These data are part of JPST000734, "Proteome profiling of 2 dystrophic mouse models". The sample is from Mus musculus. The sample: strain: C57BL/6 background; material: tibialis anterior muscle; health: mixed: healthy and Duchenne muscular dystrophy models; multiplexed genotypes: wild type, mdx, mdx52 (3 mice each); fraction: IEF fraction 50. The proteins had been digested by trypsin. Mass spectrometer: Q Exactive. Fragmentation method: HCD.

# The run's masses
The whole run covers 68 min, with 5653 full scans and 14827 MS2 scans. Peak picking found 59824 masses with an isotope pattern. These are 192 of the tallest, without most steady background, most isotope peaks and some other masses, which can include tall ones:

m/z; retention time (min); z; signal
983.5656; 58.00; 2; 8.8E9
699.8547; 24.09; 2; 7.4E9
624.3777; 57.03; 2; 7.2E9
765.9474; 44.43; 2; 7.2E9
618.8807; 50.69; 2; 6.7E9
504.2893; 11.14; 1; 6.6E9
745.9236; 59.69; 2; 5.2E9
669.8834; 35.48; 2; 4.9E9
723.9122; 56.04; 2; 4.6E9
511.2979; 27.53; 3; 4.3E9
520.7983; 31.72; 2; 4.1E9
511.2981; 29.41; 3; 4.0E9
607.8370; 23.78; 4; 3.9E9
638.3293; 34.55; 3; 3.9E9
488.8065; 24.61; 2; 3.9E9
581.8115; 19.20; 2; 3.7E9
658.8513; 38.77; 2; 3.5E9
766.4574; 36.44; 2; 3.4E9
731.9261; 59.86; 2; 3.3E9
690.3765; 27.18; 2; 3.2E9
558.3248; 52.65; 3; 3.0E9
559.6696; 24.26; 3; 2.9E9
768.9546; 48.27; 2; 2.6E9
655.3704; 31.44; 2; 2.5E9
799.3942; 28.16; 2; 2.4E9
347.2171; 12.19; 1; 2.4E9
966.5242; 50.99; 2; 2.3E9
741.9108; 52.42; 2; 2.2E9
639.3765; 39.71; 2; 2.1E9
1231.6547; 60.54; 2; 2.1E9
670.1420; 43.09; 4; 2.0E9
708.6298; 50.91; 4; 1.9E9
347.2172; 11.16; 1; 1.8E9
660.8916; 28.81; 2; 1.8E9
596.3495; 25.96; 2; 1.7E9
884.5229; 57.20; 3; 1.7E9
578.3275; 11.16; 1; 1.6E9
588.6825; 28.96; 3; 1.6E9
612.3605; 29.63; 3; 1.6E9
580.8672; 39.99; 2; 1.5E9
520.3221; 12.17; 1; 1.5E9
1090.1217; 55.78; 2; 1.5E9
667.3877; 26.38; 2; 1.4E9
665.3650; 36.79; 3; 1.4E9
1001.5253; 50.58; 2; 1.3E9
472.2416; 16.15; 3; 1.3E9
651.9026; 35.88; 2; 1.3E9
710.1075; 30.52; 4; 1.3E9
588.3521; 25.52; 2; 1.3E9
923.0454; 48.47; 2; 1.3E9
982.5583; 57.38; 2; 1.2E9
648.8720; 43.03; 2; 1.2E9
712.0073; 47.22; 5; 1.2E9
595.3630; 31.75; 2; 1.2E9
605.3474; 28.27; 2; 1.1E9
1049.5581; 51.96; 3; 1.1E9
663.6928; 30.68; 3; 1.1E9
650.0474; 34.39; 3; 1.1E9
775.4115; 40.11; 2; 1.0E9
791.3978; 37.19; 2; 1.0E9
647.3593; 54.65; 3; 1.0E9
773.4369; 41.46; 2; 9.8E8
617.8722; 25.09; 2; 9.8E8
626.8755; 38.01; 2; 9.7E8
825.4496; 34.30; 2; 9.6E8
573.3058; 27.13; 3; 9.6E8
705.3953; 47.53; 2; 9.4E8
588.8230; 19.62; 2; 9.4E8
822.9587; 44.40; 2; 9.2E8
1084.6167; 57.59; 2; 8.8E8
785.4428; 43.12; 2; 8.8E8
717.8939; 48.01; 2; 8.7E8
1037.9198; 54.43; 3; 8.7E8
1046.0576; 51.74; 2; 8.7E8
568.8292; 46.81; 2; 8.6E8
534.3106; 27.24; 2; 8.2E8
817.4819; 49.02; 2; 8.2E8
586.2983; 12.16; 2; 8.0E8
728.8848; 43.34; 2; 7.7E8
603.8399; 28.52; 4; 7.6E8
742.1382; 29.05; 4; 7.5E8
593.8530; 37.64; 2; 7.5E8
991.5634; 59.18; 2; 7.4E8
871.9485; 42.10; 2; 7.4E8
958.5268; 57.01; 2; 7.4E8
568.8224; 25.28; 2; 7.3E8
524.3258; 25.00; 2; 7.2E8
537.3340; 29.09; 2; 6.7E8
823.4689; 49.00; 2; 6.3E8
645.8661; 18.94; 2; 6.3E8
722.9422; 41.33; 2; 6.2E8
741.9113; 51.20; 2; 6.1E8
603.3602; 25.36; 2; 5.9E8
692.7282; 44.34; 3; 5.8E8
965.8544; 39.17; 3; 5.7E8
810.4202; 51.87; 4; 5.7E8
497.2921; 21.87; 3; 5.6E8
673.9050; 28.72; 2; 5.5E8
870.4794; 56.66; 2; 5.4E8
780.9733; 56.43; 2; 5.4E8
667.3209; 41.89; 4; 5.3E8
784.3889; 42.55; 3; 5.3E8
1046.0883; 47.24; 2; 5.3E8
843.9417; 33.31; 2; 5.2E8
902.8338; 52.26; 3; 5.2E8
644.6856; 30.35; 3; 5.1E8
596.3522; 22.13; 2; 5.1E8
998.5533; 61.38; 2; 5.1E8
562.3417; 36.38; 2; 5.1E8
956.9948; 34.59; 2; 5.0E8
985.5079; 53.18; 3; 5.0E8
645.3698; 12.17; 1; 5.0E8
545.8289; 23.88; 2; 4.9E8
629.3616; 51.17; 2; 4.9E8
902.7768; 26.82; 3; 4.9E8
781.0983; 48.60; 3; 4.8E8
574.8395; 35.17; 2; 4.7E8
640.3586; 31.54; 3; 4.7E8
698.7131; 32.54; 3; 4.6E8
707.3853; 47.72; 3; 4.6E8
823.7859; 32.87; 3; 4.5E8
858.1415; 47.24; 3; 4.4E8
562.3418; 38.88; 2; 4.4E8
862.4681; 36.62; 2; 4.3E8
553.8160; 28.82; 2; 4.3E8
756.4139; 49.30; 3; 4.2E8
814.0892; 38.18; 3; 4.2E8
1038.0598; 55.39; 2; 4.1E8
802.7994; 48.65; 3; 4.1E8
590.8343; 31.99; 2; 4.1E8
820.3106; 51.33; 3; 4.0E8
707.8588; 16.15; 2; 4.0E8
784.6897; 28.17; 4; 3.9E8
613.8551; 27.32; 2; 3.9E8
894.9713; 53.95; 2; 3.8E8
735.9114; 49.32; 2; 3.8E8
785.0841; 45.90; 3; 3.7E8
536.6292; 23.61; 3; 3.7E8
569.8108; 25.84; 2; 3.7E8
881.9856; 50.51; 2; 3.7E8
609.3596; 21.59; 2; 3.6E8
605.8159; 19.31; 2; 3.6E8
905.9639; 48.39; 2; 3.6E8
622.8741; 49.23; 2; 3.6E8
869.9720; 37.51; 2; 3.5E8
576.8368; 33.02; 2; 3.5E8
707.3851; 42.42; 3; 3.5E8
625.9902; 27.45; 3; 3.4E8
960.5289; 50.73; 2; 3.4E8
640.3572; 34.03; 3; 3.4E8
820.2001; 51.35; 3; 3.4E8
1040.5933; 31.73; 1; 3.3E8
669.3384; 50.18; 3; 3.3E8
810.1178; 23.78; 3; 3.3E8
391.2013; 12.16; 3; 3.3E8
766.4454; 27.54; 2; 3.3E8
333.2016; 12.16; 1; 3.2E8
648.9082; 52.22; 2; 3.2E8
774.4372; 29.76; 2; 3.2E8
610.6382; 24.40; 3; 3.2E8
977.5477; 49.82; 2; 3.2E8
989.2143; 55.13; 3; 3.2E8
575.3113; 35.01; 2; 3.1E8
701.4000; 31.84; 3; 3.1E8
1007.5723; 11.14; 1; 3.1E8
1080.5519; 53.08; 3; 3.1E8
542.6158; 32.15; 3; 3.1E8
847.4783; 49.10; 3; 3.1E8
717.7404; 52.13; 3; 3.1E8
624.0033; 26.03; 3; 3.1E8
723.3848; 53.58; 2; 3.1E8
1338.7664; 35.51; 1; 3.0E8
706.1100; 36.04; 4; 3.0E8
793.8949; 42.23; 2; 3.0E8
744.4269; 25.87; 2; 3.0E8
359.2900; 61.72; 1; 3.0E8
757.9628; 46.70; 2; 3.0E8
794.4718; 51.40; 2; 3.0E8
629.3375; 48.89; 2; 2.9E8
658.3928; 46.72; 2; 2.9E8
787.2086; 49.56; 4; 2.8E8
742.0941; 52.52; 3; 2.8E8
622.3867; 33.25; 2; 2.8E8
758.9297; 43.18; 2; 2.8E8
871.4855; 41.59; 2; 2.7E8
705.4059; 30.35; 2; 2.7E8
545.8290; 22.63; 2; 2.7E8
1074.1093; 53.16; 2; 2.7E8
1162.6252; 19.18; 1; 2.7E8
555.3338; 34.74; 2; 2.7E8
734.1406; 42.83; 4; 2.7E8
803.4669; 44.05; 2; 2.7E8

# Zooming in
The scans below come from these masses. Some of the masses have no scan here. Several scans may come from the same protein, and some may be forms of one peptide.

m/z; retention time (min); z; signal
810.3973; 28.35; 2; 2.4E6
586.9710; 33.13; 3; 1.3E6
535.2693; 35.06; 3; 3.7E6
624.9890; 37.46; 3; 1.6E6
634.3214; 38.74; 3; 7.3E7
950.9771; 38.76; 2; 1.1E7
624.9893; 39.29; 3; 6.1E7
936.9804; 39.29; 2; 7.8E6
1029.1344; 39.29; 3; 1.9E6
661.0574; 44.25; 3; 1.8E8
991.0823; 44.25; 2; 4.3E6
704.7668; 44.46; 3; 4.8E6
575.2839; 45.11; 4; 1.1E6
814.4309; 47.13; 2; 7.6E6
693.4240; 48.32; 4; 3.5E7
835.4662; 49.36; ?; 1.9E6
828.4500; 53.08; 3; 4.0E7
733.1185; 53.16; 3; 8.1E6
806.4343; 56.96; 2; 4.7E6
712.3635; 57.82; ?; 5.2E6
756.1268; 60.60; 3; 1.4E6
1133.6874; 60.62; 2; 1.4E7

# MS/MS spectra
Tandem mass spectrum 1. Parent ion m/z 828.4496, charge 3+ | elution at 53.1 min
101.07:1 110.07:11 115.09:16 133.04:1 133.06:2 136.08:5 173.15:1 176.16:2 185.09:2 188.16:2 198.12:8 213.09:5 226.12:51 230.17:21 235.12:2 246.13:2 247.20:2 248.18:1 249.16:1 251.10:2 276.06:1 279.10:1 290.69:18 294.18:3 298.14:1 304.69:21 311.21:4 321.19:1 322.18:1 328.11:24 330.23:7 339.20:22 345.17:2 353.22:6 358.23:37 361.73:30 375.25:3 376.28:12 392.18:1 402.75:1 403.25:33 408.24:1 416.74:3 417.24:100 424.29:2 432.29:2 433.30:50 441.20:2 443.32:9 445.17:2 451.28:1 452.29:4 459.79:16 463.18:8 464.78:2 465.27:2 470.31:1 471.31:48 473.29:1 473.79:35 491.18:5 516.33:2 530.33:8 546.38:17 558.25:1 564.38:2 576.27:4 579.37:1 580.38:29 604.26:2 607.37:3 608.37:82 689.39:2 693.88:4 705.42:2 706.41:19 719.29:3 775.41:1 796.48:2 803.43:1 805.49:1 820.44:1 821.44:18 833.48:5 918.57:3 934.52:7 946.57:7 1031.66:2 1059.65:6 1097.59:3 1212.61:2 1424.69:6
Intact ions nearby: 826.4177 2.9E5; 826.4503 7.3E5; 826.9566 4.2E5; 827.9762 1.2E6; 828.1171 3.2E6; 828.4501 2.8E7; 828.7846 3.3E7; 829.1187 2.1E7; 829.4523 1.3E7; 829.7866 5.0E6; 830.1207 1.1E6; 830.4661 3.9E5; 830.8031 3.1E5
Proposed peptides: {"(tmt)-QLHPQLLPDDYLDC(cam)LGK(tmt)": "almost certain"}
Protein: Glypican-1 (Gpc1, Q9QZF2)
Ions assigned:
| m/z | ion |
|---|---|
| 376.28 | y1 |
| 433.30 | y2 |
| 546.38 | y3 |
| 706.41 | y4 |
| 821.44 | y5 |
| 934.52 | y6 |
| 1097.59 | y7 |
| 1212.61 | y8 |
| 1424.69 | y10 |
| 358.23 | b1 |
| 471.31 | b2 |
| 608.37 | b3 |
| 304.69 | b3^2 |
| 705.42 | b4 |
| 353.22 | b4^2 |
| 833.48 | b5 |
| 417.24 | b5^2 |
| 946.57 | b6 |
| 473.79 | b6^2 |
| 1059.65 | b7 |
| 530.33 | b7^2 |
| 693.88 | b10^2 |
| 775.41 | b11^2 |
| 689.39 | y4-NH3 |
| 803.43 | y5-H2O |
| 408.24 | b5-H2O^2 |
| 464.78 | b6-H2O^2 |
| 465.27 | b6-NH3^2 |
| 330.23 | a1 |
| 443.32 | a2 |
| 580.38 | a3 |
| 805.49 | a5 |
| 918.57 | a6 |
| 1031.66 | a7 |
| 185.09 | PD-CO internal |
| 198.12 | PQ-CO internal |
| 213.09 | PD internal |
| 226.12 | PQ internal |
| 235.12 | HP internal |
| 251.10 | DY-CO internal |
| 276.06 | DC(cam) internal |
| 279.10 | DY internal |
| 328.11 | PDD internal |
| 339.20 | PQL internal |
| 392.18 | DYL internal |
| 441.20 | LPDD internal |
| 452.29 | PQLL internal |
| 491.18 | PDDY internal |
| 604.26 | PDDYL internal |
| 719.29 | PDDYLD internal |
| 101.07 | Q immonium |
| 110.07 | H immonium |
| 133.04 | C(cam) immonium |
| 136.08 | Y immonium |
| 230.17 | whole tag |

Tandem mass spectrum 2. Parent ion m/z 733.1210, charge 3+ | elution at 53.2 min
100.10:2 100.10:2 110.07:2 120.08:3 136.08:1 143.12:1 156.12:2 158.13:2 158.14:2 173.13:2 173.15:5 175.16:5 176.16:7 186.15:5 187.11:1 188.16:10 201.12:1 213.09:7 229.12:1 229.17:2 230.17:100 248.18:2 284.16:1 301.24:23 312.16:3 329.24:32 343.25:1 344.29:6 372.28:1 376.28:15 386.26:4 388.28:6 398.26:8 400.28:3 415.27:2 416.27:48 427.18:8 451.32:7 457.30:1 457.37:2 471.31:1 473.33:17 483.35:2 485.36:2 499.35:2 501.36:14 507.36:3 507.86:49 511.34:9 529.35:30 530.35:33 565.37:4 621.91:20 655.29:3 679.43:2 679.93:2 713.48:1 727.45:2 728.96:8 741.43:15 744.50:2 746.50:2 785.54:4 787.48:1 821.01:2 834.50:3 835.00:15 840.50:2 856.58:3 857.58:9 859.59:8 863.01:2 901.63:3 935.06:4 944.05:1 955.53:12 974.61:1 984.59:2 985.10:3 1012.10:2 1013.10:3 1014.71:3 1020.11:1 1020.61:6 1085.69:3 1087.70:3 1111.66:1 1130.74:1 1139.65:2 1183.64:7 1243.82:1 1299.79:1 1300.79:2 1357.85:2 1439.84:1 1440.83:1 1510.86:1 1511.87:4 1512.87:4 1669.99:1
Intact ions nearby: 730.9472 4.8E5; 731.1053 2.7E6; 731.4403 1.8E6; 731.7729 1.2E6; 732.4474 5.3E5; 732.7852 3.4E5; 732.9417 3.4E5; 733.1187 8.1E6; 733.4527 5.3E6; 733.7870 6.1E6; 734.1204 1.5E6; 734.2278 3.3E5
Proposed peptides: unknown

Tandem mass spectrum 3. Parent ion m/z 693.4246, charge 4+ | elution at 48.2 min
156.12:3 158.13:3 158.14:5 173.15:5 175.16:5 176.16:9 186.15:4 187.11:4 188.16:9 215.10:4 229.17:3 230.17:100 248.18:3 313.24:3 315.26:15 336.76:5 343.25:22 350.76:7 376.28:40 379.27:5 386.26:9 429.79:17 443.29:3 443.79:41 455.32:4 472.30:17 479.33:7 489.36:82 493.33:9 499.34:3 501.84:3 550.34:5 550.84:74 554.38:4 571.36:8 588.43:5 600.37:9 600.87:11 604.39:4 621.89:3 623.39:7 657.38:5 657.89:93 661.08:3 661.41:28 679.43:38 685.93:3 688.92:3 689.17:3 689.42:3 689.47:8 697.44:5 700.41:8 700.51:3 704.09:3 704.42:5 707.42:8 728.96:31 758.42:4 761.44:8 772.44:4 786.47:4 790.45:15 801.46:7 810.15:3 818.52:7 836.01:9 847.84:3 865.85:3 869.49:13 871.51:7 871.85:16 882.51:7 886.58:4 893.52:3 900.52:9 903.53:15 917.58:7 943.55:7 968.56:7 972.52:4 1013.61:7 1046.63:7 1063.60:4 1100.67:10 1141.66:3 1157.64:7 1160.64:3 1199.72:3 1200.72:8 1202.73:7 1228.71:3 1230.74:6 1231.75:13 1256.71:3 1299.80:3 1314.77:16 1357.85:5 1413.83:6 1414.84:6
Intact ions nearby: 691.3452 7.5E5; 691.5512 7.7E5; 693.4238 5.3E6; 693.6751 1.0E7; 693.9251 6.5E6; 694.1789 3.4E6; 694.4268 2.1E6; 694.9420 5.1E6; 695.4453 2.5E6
Proposed peptides: {"(tmt)-IK(tmt)GEVDVDVPK(tmt)LEGDLK(tmt)": "almost certain"}
Protein: AHNAK nucleoprotein (Ahnak, E9Q616)
Ions assigned:
| m/z | ion |
|---|---|
| 376.28 | y1 |
| 489.36 | y2 |
| 604.39 | y3 |
| 661.41 | y4 |
| 790.45 | y5 |
| 903.53 | y6 |
| 1357.85 | y8 |
| 679.43 | y8^2 |
| 728.96 | y9^2 |
| 786.47 | y10^2 |
| 836.01 | y11^2 |
| 893.52 | y12^2 |
| 810.15 | y16^3 |
| 343.25 | b1 |
| 700.51 | b2 |
| 350.76 | b2^2 |
| 379.27 | b3^2 |
| 886.58 | b4 |
| 443.79 | b4^2 |
| 493.33 | b5^2 |
| 1100.67 | b6 |
| 550.84 | b6^2 |
| 600.37 | b7^2 |
| 1314.77 | b8 |
| 657.89 | b8^2 |
| 1413.83 | b9 |
| 707.42 | b9^2 |
| 623.39 | b11^3 |
| 661.08 | b12^3 |
| 704.09 | b13^3 |
| 1141.66 | b15^2 |
| 761.44 | b15^3 |
| 772.44 | y5-H2O |
| 621.89 | y7-H2O^2 |
| 1046.63 | b13-H2O^2 |
| 315.26 | a1 |
| 688.92 | precursor-H2O^4 |
| 689.17 | precursor-NH3^4 |
| 187.11 | VD-CO internal |
| 215.10 | VD internal |
| 455.32 | PK(tmt) internal |
| 554.38 | VPK(tmt) internal |
| 697.44 | PK(tmt)LE internal |
| 869.49 | PK(tmt)LEGD internal |
| 230.17 | whole tag |
| 600.87 | b7^2 isotope |
| 689.42 | precursor-NH3^4 isotope |
| 704.42 | b13^3 isotope |
| 1414.84 | b9 isotope |

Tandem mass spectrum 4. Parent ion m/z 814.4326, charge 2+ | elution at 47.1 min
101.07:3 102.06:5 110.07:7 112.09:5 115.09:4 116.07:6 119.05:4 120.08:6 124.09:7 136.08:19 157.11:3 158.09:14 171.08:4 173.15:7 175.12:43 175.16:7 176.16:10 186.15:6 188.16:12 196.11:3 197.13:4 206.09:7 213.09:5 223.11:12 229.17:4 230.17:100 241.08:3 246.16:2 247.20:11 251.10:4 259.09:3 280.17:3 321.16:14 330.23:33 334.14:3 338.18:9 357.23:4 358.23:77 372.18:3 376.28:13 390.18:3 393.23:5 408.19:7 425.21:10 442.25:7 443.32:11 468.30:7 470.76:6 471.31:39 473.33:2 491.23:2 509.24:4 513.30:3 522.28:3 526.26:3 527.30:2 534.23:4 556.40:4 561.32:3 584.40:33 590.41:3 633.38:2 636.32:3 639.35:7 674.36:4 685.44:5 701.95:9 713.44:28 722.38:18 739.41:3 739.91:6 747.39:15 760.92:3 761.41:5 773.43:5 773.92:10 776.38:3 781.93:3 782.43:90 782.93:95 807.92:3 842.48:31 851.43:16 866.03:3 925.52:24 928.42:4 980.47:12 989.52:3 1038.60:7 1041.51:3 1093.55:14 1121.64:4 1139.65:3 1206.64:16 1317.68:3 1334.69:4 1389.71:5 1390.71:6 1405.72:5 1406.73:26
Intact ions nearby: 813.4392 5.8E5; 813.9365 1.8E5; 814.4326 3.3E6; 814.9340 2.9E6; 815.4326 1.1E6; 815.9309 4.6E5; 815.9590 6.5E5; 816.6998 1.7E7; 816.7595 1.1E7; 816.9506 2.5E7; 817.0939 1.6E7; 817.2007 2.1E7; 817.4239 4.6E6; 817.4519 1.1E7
Proposed peptides: {"(tmt)-QLLEEM(ox)LTSYR": "almost certain"}
Protein: Protein phosphatase 1B (Ppm1b, Q99NF7)
Ions assigned:
| m/z | ion |
|---|---|
| 175.12 | y1 |
| 338.18 | y2 |
| 425.21 | y3 |
| 526.26 | y4 |
| 639.35 | y5 |
| 358.23 | b1 |
| 471.31 | b2 |
| 584.40 | b3 |
| 713.44 | b4 |
| 842.48 | b5 |
| 989.52 | b6 |
| 157.11 | y1-H2O |
| 158.09 | y1-NH3 |
| 321.16 | y2-NH3 |
| 408.19 | y3-NH3 |
| 509.24 | y4-NH3 |
| 722.38 | y6-CH4SO |
| 851.43 | y7-CH4SO |
| 980.47 | y8-CH4SO |
| 1093.55 | y9-CH4SO |
| 1206.64 | y10-CH4SO |
| 925.52 | b6-CH4SO |
| 1038.60 | b7-CH4SO |
| 1139.65 | b8-CH4SO |
| 330.23 | a1 |
| 443.32 | a2 |
| 556.40 | a3 |
| 685.44 | a4 |
| 782.43 | precursor-CH4SO^2 |
| 372.18 | LEE internal |
| 101.07 | Q immonium |
| 102.06 | E immonium |
| 112.09 | R-NH3 immonium |
| 136.08 | Y immonium |
| 230.17 | whole tag |
| 782.93 | precursor-CH4SO^2 isotope |

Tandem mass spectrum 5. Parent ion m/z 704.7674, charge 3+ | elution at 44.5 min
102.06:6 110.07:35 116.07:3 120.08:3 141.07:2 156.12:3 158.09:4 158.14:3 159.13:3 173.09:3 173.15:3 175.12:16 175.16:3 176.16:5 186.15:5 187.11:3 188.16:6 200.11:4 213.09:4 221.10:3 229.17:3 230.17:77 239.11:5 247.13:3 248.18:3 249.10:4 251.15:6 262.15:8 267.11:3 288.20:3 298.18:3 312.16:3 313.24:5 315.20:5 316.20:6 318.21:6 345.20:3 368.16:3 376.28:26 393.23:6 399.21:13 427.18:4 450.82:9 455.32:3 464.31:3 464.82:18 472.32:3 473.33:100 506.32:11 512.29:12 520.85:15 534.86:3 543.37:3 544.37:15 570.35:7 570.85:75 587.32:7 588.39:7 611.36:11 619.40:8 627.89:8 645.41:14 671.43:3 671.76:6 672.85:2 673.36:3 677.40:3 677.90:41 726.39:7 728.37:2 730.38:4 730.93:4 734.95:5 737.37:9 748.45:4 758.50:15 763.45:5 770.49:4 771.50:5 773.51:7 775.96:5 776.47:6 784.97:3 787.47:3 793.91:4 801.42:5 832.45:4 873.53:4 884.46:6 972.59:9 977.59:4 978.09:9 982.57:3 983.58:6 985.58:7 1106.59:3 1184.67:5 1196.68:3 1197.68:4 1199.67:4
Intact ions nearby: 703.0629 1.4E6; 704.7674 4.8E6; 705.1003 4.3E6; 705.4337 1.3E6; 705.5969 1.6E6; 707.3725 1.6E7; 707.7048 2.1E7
Proposed peptides: {"(tmt)-LK(succ)K(tmt)PDVDITAPK(tmt)": "highly likely"}
Protein: AHNAK nucleoprotein (Ahnak, E9Q616)
Ions assigned:
| m/z | ion |
|---|---|
| 376.28 | y1 |
| 473.33 | y2 |
| 544.37 | y3 |
| 645.41 | y4 |
| 758.50 | y5 |
| 873.53 | y6 |
| 972.59 | y7 |
| 1184.67 | y9 |
| 464.82 | b3^2 |
| 570.85 | b5^2 |
| 677.90 | b7^2 |
| 784.97 | b9^2 |
| 455.32 | y2-H2O |
| 775.96 | b9-H2O^2 |
| 543.37 | a2 |
| 312.16 | PDV internal |
| 427.18 | PDVD internal |
| 230.17 | whole tag |
| 776.47 | b9-H2O^2 isotope |

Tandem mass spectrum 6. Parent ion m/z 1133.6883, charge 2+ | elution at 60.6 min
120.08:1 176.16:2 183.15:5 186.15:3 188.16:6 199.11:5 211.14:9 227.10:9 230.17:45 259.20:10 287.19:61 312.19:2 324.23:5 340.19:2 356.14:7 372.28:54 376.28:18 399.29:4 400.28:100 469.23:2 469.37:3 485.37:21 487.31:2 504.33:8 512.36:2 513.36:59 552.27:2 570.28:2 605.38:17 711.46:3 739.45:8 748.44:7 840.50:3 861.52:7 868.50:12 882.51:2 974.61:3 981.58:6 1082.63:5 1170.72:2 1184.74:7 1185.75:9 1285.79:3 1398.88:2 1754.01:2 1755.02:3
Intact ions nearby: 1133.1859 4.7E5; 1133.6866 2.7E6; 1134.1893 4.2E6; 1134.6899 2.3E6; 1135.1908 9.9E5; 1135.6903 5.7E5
Proposed peptides: {"(tmt)-GLLPEELTPLILE(me)TQK(tmt)": "highly likely"}
Protein: Electron transfer flavoprotein subunit alpha, mitochondrial (Etfa, Q99LC5)
Ions assigned:
| m/z | ion |
|---|---|
| 376.28 | y1 |
| 504.33 | y2 |
| 605.38 | y3 |
| 748.44 | y4 |
| 861.52 | y5 |
| 974.61 | y6 |
| 1184.74 | y8 |
| 1285.79 | y9 |
| 1398.88 | y10 |
| 1754.01 | y13 |
| 287.19 | b1 |
| 400.28 | b2 |
| 513.36 | b3 |
| 739.45 | b5 |
| 868.50 | b6 |
| 981.58 | b7 |
| 1082.63 | b8 |
| 487.31 | y2-NH3 |
| 259.20 | a1 |
| 372.28 | a2 |
| 485.37 | a3 |
| 711.46 | a5 |
| 840.50 | a6 |
| 183.15 | LP-CO internal |
| 199.11 | TP internal |
| 211.14 | LP internal |
| 227.10 | PE internal |
| 312.19 | LTP internal |
| 324.23 | LLP internal |
| 340.19 | LPE internal |
| 356.14 | PEE internal |
| 469.23 | LPEE internal |
| 570.28 | PEELT internal |
| 230.17 | whole tag |
| 1185.75 | y8 isotope |
| 1755.02 | y13 isotope |

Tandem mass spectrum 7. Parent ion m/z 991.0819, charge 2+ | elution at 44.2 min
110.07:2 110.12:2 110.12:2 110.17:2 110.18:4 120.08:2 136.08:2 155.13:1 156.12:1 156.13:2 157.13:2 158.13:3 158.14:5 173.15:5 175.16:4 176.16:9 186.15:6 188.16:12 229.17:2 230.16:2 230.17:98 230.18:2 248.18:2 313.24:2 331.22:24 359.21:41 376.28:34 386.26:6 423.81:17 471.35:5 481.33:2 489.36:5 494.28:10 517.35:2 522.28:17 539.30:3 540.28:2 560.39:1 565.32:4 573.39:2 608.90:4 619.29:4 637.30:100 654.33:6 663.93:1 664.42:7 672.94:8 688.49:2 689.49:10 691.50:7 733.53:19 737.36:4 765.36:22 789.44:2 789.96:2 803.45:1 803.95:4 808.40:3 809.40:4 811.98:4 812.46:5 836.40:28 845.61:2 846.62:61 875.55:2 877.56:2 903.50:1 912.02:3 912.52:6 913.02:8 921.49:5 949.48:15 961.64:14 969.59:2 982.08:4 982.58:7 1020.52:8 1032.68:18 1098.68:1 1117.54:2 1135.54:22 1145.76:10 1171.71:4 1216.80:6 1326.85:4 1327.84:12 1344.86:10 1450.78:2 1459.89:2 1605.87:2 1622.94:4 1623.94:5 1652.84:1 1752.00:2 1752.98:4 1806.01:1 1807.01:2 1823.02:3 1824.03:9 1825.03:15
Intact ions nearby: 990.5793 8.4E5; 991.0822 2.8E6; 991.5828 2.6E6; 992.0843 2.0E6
Proposed peptides: {"(tmt)-EYDQALADLK(tmt)K(tmt)": "almost certain"}
Protein: Peptidyl-prolyl cis-trans isomerase D (Ppid, Q9CR16)
Ions assigned:
| m/z | ion |
|---|---|
| 376.28 | y1 |
| 733.53 | y2 |
| 846.62 | y3 |
| 961.64 | y4 |
| 1032.68 | y5 |
| 1145.76 | y6 |
| 573.39 | y6^2 |
| 1216.80 | y7 |
| 608.90 | y7^2 |
| 1344.86 | y8 |
| 672.94 | y8^2 |
| 1459.89 | y9 |
| 1622.94 | y10 |
| 811.98 | y10^2 |
| 359.21 | b1 |
| 522.28 | b2 |
| 637.30 | b3 |
| 765.36 | b4 |
| 836.40 | b5 |
| 949.48 | b6 |
| 1020.52 | b7 |
| 1135.54 | b8 |
| 1605.87 | b10 |
| 803.45 | b10^2 |
| 1326.85 | y8-H2O |
| 1327.84 | y8-NH3 |
| 663.93 | y8-H2O^2 |
| 664.42 | y8-NH3^2 |
| 619.29 | b3-H2O |
| 1117.54 | b8-H2O |
| 331.22 | a1 |
| 494.28 | a2 |
| 737.36 | a4 |
| 808.40 | a5 |
| 921.49 | a6 |
| 982.08 | precursor-H2O^2 |
| 471.35 | LK(tmt) internal |
| 136.08 | Y immonium |
| 230.17 | whole tag |
| 982.58 | precursor-H2O^2 isotope |
| 1623.94 | y10 isotope |

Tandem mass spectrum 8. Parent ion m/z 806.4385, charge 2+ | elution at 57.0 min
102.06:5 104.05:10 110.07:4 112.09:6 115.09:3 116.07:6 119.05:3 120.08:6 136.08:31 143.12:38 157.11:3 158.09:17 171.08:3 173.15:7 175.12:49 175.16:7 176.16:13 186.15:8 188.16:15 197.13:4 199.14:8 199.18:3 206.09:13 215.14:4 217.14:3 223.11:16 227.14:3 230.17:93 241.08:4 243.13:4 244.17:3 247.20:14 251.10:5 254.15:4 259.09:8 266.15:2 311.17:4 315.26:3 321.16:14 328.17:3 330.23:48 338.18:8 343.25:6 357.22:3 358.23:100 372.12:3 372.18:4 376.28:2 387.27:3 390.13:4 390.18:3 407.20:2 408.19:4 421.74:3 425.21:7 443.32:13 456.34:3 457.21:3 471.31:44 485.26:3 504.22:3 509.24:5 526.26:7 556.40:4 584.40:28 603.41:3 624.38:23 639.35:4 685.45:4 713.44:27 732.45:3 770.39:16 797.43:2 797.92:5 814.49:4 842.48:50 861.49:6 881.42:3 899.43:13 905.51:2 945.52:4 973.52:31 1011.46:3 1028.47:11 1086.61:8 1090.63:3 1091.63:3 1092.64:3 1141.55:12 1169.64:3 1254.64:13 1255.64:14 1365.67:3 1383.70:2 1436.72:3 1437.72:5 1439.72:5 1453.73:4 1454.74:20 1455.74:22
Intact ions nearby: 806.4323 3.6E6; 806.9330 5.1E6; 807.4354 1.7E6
Against scan 4, this peptide measures about 15.99 Da lighter. The peaks in common include that scan's b3, b4, b5, y1, y2, y3, y4 and y5. Shifted by that mass: scan 4's b6 to 973.52.
Proposed peptides: {"(tmt)-QLLEEMLTSYR": "highly likely"}
Protein: Protein phosphatase 1B (Ppm1b, Q99NF7)
Ions assigned:
| m/z | ion |
|---|---|
| 175.12 | y1 |
| 338.18 | y2 |
| 425.21 | y3 |
| 526.26 | y4 |
| 639.35 | y5 |
| 770.39 | y6 |
| 899.43 | y7 |
| 1028.47 | y8 |
| 1141.55 | y9 |
| 1254.64 | y10 |
| 358.23 | b1 |
| 471.31 | b2 |
| 584.40 | b3 |
| 713.44 | b4 |
| 842.48 | b5 |
| 973.52 | b6 |
| 1086.61 | b7 |
| 157.11 | y1-H2O |
| 158.09 | y1-NH3 |
| 321.16 | y2-NH3 |
| 407.20 | y3-H2O |
| 408.19 | y3-NH3 |
| 509.24 | y4-NH3 |
| 311.17 | y5-H2O^2 |
| 881.42 | y7-H2O |
| 1169.64 | b8-H2O |
| 330.23 | a1 |
| 443.32 | a2 |
| 556.40 | a3 |
| 685.45 | a4 |
| 814.49 | a5 |
| 945.52 | a6 |
| 797.43 | precursor-H2O^2 |
| 797.92 | precursor-NH3^2 |
| 197.13 | LT-H2O internal |
| 215.14 | LT internal |
| 223.11 | SY-CO internal |
| 241.08 | EE-H2O internal |
| 243.13 | LE internal |
| 251.10 | SY internal |
| 259.09 | EE internal |
| 372.12 | EEM-H2O internal |
| 372.18 | LEE internal |
| 390.13 | EEM internal |
| 485.26 | LLEE internal |
| 102.06 | E immonium |
| 104.05 | M immonium |
| 112.09 | R-NH3 immonium |
| 136.08 | Y immonium |
| 230.17 | whole tag |
| 1255.64 | y10 isotope |

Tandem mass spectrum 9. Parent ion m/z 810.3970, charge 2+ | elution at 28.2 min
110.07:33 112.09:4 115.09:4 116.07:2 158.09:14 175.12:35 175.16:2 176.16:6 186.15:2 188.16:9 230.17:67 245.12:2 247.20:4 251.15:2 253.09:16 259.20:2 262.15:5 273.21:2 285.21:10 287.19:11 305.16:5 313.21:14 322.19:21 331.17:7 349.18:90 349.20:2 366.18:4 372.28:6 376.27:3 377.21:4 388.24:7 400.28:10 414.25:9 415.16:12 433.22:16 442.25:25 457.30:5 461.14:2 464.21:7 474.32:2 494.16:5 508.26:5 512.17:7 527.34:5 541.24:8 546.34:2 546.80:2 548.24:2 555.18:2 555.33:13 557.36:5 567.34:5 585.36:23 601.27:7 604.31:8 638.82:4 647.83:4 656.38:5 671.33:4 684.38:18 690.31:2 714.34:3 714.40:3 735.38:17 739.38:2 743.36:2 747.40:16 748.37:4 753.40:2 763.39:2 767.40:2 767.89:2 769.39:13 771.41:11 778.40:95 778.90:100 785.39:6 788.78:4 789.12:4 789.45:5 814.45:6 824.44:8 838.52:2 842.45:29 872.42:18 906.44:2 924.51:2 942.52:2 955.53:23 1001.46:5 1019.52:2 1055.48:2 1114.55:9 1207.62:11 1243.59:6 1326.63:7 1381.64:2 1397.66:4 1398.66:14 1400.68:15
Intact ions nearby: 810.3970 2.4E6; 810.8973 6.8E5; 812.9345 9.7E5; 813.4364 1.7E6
Proposed peptides: {"(tmt)-M(ox)ELESALHDSSR": "almost certain"}
Protein: Glypican-1 (Gpc1, Q9QZF2)
Ions assigned:
| m/z | ion |
|---|---|
| 175.12 | y1 |
| 262.15 | y2 |
| 349.18 | y3 |
| 464.21 | y4 |
| 601.27 | y5 |
| 714.34 | y6 |
| 785.39 | y7 |
| 872.42 | y8 |
| 1001.46 | y9 |
| 1114.55 | y10 |
| 1243.59 | y11 |
| 377.21 | b1 |
| 748.37 | b4 |
| 906.44 | b6 |
| 1019.52 | b7 |
| 158.09 | y1-NH3 |
| 245.12 | y2-NH3 |
| 331.17 | y3-H2O |
| 442.25 | b2-CH4SO |
| 555.33 | b3-CH4SO |
| 684.38 | b4-CH4SO |
| 771.41 | b5-CH4SO |
| 842.45 | b6-CH4SO |
| 955.53 | b7-CH4SO |
| 1207.62 | b9-CH4SO |
| 778.40 | precursor-CH4SO^2 |
| 322.19 | ALH internal |
| 366.18 | LHD internal |
| 110.07 | H immonium |
| 112.09 | R-NH3 immonium |
| 230.17 | whole tag |
| 778.90 | precursor-CH4SO^2 isotope |

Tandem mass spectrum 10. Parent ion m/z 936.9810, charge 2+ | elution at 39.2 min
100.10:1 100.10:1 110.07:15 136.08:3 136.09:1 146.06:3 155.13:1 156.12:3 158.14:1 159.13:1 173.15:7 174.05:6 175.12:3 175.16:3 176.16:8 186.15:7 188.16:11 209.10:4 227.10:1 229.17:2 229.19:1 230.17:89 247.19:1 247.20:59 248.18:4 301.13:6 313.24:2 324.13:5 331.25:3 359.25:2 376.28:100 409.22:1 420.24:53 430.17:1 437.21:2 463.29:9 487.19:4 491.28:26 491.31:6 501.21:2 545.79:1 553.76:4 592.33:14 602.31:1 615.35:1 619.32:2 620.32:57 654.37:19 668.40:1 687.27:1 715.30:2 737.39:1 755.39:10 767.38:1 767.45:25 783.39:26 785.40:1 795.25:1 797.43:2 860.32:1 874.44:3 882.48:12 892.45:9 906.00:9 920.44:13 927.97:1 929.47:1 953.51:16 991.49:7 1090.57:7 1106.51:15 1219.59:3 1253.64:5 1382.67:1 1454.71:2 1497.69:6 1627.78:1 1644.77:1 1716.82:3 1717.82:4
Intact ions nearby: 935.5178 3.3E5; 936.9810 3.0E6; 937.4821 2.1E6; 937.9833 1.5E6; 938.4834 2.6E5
Proposed peptides: {"(tmt)-W(kyn)AEYHADIYDK(tmt)": "highly likely"}
Protein: 14 kDa phosphohistidine phosphatase (Phpt1, Q9DAK9)
Ions assigned:
| m/z | ion |
|---|---|
| 376.28 | y1 |
| 654.37 | y3 |
| 767.45 | y4 |
| 882.48 | y5 |
| 953.51 | y6 |
| 1090.57 | y7 |
| 545.79 | y7^2 |
| 1253.64 | y8 |
| 420.24 | b1 |
| 620.32 | b3 |
| 783.39 | b4 |
| 920.44 | b5 |
| 991.49 | b6 |
| 1106.51 | b7 |
| 553.76 | b7^2 |
| 1219.59 | b8 |
| 1497.69 | b10 |
| 359.25 | y1-NH3 |
| 602.31 | b3-H2O |
| 463.29 | a2 |
| 592.33 | a3 |
| 755.39 | a4 |
| 892.45 | a5 |
| 927.97 | precursor-H2O^2 |
| 209.10 | HA internal |
| 301.13 | YH internal |
| 324.13 | HAD internal |
| 430.17 | EYH internal |
| 437.21 | HADI internal |
| 487.19 | YHAD internal |
| 501.21 | AEYH internal |
| 110.07 | H immonium |
| 136.08 | Y immonium |
| 230.17 | whole tag |

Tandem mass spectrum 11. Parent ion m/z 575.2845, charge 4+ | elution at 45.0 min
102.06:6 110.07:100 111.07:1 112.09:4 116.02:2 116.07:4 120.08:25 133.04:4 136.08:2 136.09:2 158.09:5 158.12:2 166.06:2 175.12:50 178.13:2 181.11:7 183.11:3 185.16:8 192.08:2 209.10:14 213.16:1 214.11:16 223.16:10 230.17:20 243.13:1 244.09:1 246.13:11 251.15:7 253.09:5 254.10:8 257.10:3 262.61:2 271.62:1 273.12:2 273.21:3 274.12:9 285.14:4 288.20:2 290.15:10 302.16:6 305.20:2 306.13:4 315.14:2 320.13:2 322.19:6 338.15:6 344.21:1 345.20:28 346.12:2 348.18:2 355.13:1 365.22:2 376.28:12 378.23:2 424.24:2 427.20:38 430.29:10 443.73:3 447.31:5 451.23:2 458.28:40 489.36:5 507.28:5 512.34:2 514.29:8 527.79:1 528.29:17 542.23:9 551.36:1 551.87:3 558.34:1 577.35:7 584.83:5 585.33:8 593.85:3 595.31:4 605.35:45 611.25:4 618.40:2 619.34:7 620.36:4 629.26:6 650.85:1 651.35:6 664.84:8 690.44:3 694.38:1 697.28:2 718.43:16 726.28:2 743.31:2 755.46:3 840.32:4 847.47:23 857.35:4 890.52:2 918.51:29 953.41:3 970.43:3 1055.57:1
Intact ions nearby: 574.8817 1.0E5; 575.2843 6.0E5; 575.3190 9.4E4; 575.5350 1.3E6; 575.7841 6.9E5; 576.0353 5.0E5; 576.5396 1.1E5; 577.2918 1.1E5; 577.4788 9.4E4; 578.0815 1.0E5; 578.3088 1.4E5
Proposed peptides: {"(tmt)-DIFIEAHLC(cam)LNNSDHDR": "almost certain"}
Protein: Large ribosomal subunit protein mL45 (Mrpl45, Q9D0Q7)
Ions assigned:
| m/z | ion |
|---|---|
| 175.12 | y1 |
| 290.15 | y2 |
| 427.20 | y3 |
| 214.11 | y3^2 |
| 542.23 | y4 |
| 271.62 | y4^2 |
| 629.26 | y5 |
| 315.14 | y5^2 |
| 743.31 | y6 |
| 857.35 | y7 |
| 970.43 | y8 |
| 345.20 | b1 |
| 458.28 | b2 |
| 605.35 | b3 |
| 718.43 | b4 |
| 847.47 | b5 |
| 918.51 | b6 |
| 1055.57 | b7 |
| 528.29 | b7^2 |
| 584.83 | b8^2 |
| 664.84 | b9^2 |
| 158.09 | y1-NH3 |
| 273.12 | y2-NH3 |
| 262.61 | y4-H2O^2 |
| 611.25 | y5-H2O |
| 306.13 | y5-H2O^2 |
| 726.28 | y6-NH3 |
| 840.32 | y7-NH3 |
| 953.41 | y8-NH3 |
| 430.29 | a2 |
| 577.35 | a3 |
| 690.44 | a4 |
| 890.52 | a6 |
| 181.11 | AH-CO internal |
| 209.10 | AH internal |
| 223.16 | HL-CO internal |
| 243.13 | IE internal |
| 246.13 | LC(cam)-CO internal |
| 251.15 | HL internal |
| 253.09 | DH internal |
| 274.12 | LC(cam) internal |
| 320.13 | EAH-H2O internal |
| 322.19 | AHL internal |
| 338.15 | EAH internal |
| 451.23 | IEAH internal |
| 102.06 | E immonium |
| 110.07 | H immonium |
| 112.09 | R-NH3 immonium |
| 120.08 | F immonium |
| 133.04 | C(cam) immonium |
| 230.17 | whole tag |

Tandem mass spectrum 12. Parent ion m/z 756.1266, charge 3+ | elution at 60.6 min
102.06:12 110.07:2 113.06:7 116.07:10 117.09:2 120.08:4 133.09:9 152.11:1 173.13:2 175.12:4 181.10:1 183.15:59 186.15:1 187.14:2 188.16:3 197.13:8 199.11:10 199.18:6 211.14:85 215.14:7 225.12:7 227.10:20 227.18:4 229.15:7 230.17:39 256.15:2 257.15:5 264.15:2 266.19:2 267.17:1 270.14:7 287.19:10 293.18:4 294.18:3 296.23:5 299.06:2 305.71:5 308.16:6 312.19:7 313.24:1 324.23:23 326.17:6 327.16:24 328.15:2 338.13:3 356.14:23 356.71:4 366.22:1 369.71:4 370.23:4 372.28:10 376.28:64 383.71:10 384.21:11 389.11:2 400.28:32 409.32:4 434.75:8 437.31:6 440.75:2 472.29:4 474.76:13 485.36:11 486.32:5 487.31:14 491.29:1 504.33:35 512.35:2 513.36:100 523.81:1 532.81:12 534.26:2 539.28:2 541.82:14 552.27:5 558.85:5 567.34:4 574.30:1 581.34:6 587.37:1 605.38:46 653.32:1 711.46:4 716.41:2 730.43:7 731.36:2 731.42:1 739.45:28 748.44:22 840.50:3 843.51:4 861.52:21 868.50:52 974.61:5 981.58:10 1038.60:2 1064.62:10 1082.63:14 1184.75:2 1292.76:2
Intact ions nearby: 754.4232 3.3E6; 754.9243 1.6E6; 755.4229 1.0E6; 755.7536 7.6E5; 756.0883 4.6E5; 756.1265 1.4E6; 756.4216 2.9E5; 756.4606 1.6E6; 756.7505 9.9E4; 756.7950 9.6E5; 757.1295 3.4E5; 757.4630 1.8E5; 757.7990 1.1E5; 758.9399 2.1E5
The same neutral mass as scan 6, in a different charge state and at about the same time. Recurring here: scan 6's b8, y1, y2, y3, y4, y5, y6 and y8.
Proposed peptides: {"(tmt)-GLLPEELTPLILE(me)TQK(tmt)": "highly likely"}
Protein: Electron transfer flavoprotein subunit alpha, mitochondrial (Etfa, Q99LC5)
Ions assigned:
| m/z | ion |
|---|---|
| 376.28 | y1 |
| 504.33 | y2 |
| 605.38 | y3 |
| 748.44 | y4 |
| 861.52 | y5 |
| 974.61 | y6 |
| 1184.75 | y8 |
| 287.19 | b1 |
| 400.28 | b2 |
| 513.36 | b3 |
| 739.45 | b5 |
| 868.50 | b6 |
| 981.58 | b7 |
| 1082.63 | b8 |
| 1292.76 | b10 |
| 486.32 | y2-H2O |
| 487.31 | y2-NH3 |
| 587.37 | y3-H2O |
| 730.43 | y4-H2O |
| 731.42 | y4-NH3 |
| 843.51 | y5-H2O |
| 1064.62 | b8-H2O |
| 372.28 | a2 |
| 485.36 | a3 |
| 711.46 | a5 |
| 840.50 | a6 |
| 181.10 | TP-H2O internal |
| 183.15 | LP-CO internal |
| 187.14 | LT-CO internal |
| 197.13 | LT-H2O internal |
| 199.11 | TP internal |
| 199.18 | LL-CO internal |
| 211.14 | LP internal |
| 215.14 | LT internal |
| 227.10 | PE internal |
| 227.18 | LL internal |
| 229.15 | LE(me)-CO internal |
| 257.15 | LE(me) internal |
| 294.18 | LTP-H2O internal |
| 312.19 | LTP internal |
| 324.23 | LLP internal |
| 338.13 | PEE-H2O internal |
| 356.14 | PEE internal |
| 370.23 | ILE(me) internal |
| 437.31 | PLIL internal |
| 102.06 | E immonium |
| 230.17 | whole tag |

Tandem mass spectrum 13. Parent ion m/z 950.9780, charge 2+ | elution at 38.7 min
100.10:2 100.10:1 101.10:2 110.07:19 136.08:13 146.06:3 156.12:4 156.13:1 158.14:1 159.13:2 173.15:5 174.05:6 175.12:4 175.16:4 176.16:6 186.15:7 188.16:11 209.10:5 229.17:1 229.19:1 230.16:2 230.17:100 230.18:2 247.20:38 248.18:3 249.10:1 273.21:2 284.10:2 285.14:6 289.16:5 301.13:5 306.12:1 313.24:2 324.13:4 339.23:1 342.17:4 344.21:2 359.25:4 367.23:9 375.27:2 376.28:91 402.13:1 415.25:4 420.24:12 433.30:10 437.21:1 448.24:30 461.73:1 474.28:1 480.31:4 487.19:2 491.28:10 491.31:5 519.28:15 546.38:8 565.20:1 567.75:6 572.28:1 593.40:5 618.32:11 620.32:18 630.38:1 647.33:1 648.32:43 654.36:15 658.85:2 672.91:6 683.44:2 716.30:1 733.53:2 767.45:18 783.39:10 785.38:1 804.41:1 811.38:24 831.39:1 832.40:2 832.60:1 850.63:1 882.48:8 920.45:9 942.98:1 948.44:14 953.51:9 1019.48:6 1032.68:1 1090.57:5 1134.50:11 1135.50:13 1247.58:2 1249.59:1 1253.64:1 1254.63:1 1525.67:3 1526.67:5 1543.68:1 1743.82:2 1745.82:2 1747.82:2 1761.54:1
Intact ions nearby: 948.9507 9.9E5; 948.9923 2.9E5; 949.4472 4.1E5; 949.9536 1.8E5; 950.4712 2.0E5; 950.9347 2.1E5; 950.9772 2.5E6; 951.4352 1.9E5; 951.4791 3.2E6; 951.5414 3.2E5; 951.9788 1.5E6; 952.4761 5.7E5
Relative to scan 10, the neutral mass is about 27.99 Da heavier. The peaks in common include that scan's y1, y3, y4, y5, y6, y7 and y8. Moved by the same mass: that scan's b1 to 448.24, b3 to 648.32, b4 to 811.38, b5 to 948.44, b6 to 1019.48.
Proposed peptides: {"(tmt)-W(diox)AEYHADIYDK(tmt)": "highly likely"}
Protein: 14 kDa phosphohistidine phosphatase (Phpt1, Q9DAK9)
Ions assigned:
| m/z | ion |
|---|---|
| 376.28 | y1 |
| 491.31 | y2 |
| 654.36 | y3 |
| 767.45 | y4 |
| 882.48 | y5 |
| 953.51 | y6 |
| 1090.57 | y7 |
| 1253.64 | y8 |
| 448.24 | b1 |
| 519.28 | b2 |
| 648.32 | b3 |
| 811.38 | b4 |
| 948.44 | b5 |
| 1019.48 | b6 |
| 1134.50 | b7 |
| 567.75 | b7^2 |
| 1247.58 | b8 |
| 1525.67 | b10 |
| 359.25 | y1-NH3 |
| 474.28 | y2-NH3 |
| 618.32 | y8-H2O^2 |
| 420.24 | a1 |
| 491.28 | a2 |
| 620.32 | a3 |
| 783.39 | a4 |
| 920.45 | a5 |
| 209.10 | HA internal |
| 301.13 | YH internal |
| 324.13 | HAD internal |
| 437.21 | HADI internal |
| 487.19 | YHAD internal |
| 110.07 | H immonium |
| 136.08 | Y immonium |
| 230.17 | whole tag |
| 1135.50 | b7 isotope |
| 1254.63 | y8 isotope |
| 1526.67 | b10 isotope |

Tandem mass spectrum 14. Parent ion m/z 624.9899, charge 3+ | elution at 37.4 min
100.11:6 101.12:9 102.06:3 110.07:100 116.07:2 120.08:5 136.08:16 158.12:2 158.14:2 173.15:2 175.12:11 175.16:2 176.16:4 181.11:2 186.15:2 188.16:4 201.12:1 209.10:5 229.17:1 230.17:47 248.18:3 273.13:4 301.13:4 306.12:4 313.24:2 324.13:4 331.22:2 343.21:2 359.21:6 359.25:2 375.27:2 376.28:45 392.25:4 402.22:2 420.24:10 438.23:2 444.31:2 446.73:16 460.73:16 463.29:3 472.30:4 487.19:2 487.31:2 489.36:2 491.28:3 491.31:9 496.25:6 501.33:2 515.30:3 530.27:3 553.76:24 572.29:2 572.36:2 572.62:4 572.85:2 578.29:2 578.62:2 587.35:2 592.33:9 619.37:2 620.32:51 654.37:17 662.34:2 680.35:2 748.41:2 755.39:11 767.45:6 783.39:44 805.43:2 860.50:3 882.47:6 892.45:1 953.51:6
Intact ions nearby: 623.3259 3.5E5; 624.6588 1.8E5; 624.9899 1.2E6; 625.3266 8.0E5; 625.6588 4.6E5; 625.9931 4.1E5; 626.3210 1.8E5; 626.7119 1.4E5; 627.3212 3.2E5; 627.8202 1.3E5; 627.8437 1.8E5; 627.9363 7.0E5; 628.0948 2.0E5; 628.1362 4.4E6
Same neutral mass as scan 10, at another charge, but 2 min earlier. Recurring here: scan 10's b3, b4, b7^2, y1, y3, y4, y5 and y6.
Proposed peptides: {"(tmt)-W(kyn)AEYHADIYDK(tmt)": "highly likely"}
Protein: 14 kDa phosphohistidine phosphatase (Phpt1, Q9DAK9)
Ions assigned:
| m/z | ion |
|---|---|
| 376.28 | y1 |
| 654.37 | y3 |
| 767.45 | y4 |
| 882.47 | y5 |
| 953.51 | y6 |
| 420.24 | b1 |
| 491.28 | b2 |
| 620.32 | b3 |
| 783.39 | b4 |
| 460.73 | b5^2 |
| 496.25 | b6^2 |
| 553.76 | b7^2 |
| 359.25 | y1-NH3 |
| 392.25 | a1 |
| 463.29 | a2 |
| 592.33 | a3 |
| 755.39 | a4 |
| 181.11 | HA-CO internal |
| 209.10 | HA internal |
| 273.13 | YH-CO internal |
| 301.13 | YH internal |
| 324.13 | HAD internal |
| 487.19 | YHAD internal |
| 102.06 | E immonium |
| 110.07 | H immonium |
| 136.08 | Y immonium |
| 230.17 | whole tag |

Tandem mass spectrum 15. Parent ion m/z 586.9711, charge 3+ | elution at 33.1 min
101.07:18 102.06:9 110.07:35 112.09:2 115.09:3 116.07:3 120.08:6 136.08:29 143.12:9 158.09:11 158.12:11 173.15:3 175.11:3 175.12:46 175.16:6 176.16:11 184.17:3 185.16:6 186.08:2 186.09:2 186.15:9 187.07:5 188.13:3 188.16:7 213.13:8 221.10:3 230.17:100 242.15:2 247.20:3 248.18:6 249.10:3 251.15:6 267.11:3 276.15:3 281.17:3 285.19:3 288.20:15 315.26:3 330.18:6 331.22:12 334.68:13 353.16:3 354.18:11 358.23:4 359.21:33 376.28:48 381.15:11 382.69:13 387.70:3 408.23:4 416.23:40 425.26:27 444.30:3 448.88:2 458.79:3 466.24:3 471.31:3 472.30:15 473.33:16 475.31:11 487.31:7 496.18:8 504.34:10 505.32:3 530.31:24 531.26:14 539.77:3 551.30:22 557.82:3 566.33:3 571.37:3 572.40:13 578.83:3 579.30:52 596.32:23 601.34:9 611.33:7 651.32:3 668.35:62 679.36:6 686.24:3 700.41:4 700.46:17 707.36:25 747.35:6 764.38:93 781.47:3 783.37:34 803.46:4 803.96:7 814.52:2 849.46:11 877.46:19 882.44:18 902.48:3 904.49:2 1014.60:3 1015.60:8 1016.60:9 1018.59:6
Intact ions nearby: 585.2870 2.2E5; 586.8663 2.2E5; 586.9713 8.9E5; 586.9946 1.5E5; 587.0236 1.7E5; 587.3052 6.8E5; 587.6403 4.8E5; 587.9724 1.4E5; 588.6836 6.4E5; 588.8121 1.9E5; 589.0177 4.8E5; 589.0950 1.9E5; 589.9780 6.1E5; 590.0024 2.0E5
Proposed peptides: {"(tmt)-EGYQGLVDGGEHIR": "almost certain"}
Protein: ATP-dependent 6-phosphofructokinase, muscle type (Pfkm, P47857)
Ions assigned:
| m/z | ion |
|---|---|
| 175.12 | y1 |
| 288.20 | y2 |
| 425.26 | y3 |
| 213.13 | y3^2 |
| 611.33 | y5 |
| 668.35 | y6 |
| 334.68 | y6^2 |
| 783.37 | y7 |
| 882.44 | y8 |
| 359.21 | b1 |
| 416.23 | b2 |
| 579.30 | b3 |
| 707.36 | b4 |
| 764.38 | b5 |
| 877.46 | b6 |
| 158.09 | y1-NH3 |
| 408.23 | y3-NH3 |
| 651.32 | y6-NH3 |
| 747.35 | b5-NH3 |
| 331.22 | a1 |
| 551.30 | a3 |
| 679.36 | a4 |
| 849.46 | a6 |
| 186.09 | QG internal |
| 187.07 | GE internal |
| 249.10 | EH-H2O internal |
| 251.15 | HI internal |
| 267.11 | EH internal |
| 381.15 | GGEH internal |
| 101.07 | Q immonium |
| 102.06 | E immonium |
| 110.07 | H immonium |
| 112.09 | R-NH3 immonium |
| 136.08 | Y immonium |
| 230.17 | whole tag |

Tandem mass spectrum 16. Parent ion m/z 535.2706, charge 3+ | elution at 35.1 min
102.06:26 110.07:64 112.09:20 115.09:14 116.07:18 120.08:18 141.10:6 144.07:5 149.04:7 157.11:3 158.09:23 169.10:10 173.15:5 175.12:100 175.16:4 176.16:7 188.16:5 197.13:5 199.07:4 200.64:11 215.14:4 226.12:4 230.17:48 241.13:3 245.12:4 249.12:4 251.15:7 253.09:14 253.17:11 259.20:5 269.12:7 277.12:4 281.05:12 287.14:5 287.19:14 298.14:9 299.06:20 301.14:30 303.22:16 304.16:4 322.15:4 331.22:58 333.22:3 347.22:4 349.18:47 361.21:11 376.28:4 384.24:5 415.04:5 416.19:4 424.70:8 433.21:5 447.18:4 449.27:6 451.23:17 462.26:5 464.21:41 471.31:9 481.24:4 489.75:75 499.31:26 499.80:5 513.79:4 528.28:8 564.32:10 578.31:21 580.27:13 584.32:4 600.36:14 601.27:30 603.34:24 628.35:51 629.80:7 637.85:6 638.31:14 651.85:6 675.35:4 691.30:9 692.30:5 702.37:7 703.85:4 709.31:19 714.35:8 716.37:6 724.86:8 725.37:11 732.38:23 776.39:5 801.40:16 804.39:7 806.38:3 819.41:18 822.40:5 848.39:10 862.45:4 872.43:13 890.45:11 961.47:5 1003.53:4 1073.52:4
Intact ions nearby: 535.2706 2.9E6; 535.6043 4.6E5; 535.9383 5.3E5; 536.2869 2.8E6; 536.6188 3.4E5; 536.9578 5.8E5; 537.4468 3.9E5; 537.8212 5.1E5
Against scan 9, the neutral mass is about 15.99 Da lighter. Recurring here: scan 9's y1, y3, y4, y5 and y6. Moved by the same mass: that scan's b1 to 361.21, b4 to 732.38, b6 to 890.45, b7 to 1003.53.
Proposed peptides: {"(tmt)-MELESALHDSSR": "almost certain"}
Protein: Glypican-1 (Gpc1, Q9QZF2)
Ions assigned:
| m/z | ion |
|---|---|
| 175.12 | y1 |
| 349.18 | y3 |
| 464.21 | y4 |
| 601.27 | y5 |
| 301.14 | y5^2 |
| 714.35 | y6 |
| 361.21 | b1 |
| 603.34 | b3 |
| 732.38 | b4 |
| 819.41 | b5 |
| 890.45 | b6 |
| 1003.53 | b7 |
| 157.11 | y1-H2O |
| 158.09 | y1-NH3 |
| 245.12 | y2-NH3 |
| 447.18 | y4-NH3 |
| 801.40 | b5-H2O |
| 333.22 | a1 |
| 462.26 | a2 |
| 862.45 | a6 |
| 102.06 | E immonium |
| 110.07 | H immonium |
| 112.09 | R-NH3 immonium |
| 230.17 | whole tag |
Apparently also in the isolation window: (tmt)-TPAEIREEFER, charge 3, m/z 535.95; its peaks: y2 304.16, y3 451.23, b3 499.31, y4 580.27, b4 628.35, y5 709.31

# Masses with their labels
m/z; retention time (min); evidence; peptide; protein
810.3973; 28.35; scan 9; (tmt)-M(ox)ELESALHDSSR; Gpc1
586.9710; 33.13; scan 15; (tmt)-EGYQGLVDGGEHIR; Pfkm
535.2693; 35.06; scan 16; (tmt)-MELESALHDSSR; Gpc1
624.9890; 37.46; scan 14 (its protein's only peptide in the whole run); (tmt)-W(kyn)AEYHADIYDK(tmt); Phpt1 (rests on one peptide)
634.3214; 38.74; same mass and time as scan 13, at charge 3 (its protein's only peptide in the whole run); (tmt)-W(diox)AEYHADIYDK(tmt); Phpt1 (rests on one peptide)
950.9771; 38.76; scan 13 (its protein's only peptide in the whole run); (tmt)-W(diox)AEYHADIYDK(tmt); Phpt1 (rests on one peptide)
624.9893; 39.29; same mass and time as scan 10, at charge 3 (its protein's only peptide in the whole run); (tmt)-W(kyn)AEYHADIYDK(tmt); Phpt1 (rests on one peptide)
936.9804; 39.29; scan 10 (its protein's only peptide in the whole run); (tmt)-W(kyn)AEYHADIYDK(tmt); Phpt1 (rests on one peptide)
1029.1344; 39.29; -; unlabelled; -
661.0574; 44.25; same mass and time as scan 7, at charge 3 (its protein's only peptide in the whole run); (tmt)-EYDQALADLK(tmt)K(tmt); Ppid (rests on one peptide)
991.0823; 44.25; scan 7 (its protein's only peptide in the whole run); (tmt)-EYDQALADLK(tmt)K(tmt); Ppid (rests on one peptide)
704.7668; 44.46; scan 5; (tmt)-LK(succ)K(tmt)PDVDITAPK(tmt); Ahnak
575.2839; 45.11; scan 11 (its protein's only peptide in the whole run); (tmt)-DIFIEAHLC(cam)LNNSDHDR; Mrpl45 (rests on one peptide)
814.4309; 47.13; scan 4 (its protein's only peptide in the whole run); (tmt)-QLLEEM(ox)LTSYR; Ppm1b (rests on one peptide)
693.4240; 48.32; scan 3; (tmt)-IK(tmt)GEVDVDVPK(tmt)LEGDLK(tmt); Ahnak
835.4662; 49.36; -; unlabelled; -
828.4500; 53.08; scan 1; (tmt)-QLHPQLLPDDYLDC(cam)LGK(tmt); Gpc1
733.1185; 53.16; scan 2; unlabelled; -
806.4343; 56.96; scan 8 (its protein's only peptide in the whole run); (tmt)-QLLEEMLTSYR; Ppm1b (rests on one peptide)
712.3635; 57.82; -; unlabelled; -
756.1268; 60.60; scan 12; (tmt)-GLLPEELTPLILE(me)TQK(tmt); Etfa
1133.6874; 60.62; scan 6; (tmt)-GLLPEELTPLILE(me)TQK(tmt); Etfa

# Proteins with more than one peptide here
- Scans 1, 9 and 16: 2 peptides of Glypican-1 (Gpc1, Q9QZF2). These scans cover residues 83-94 and 177-193 of its 557 residues.
- Scans 3 and 5: 2 peptides of AHNAK nucleoprotein (Ahnak, E9Q616). These scans cover residues 2384-2400 and 3101-3112 of its 5656 residues.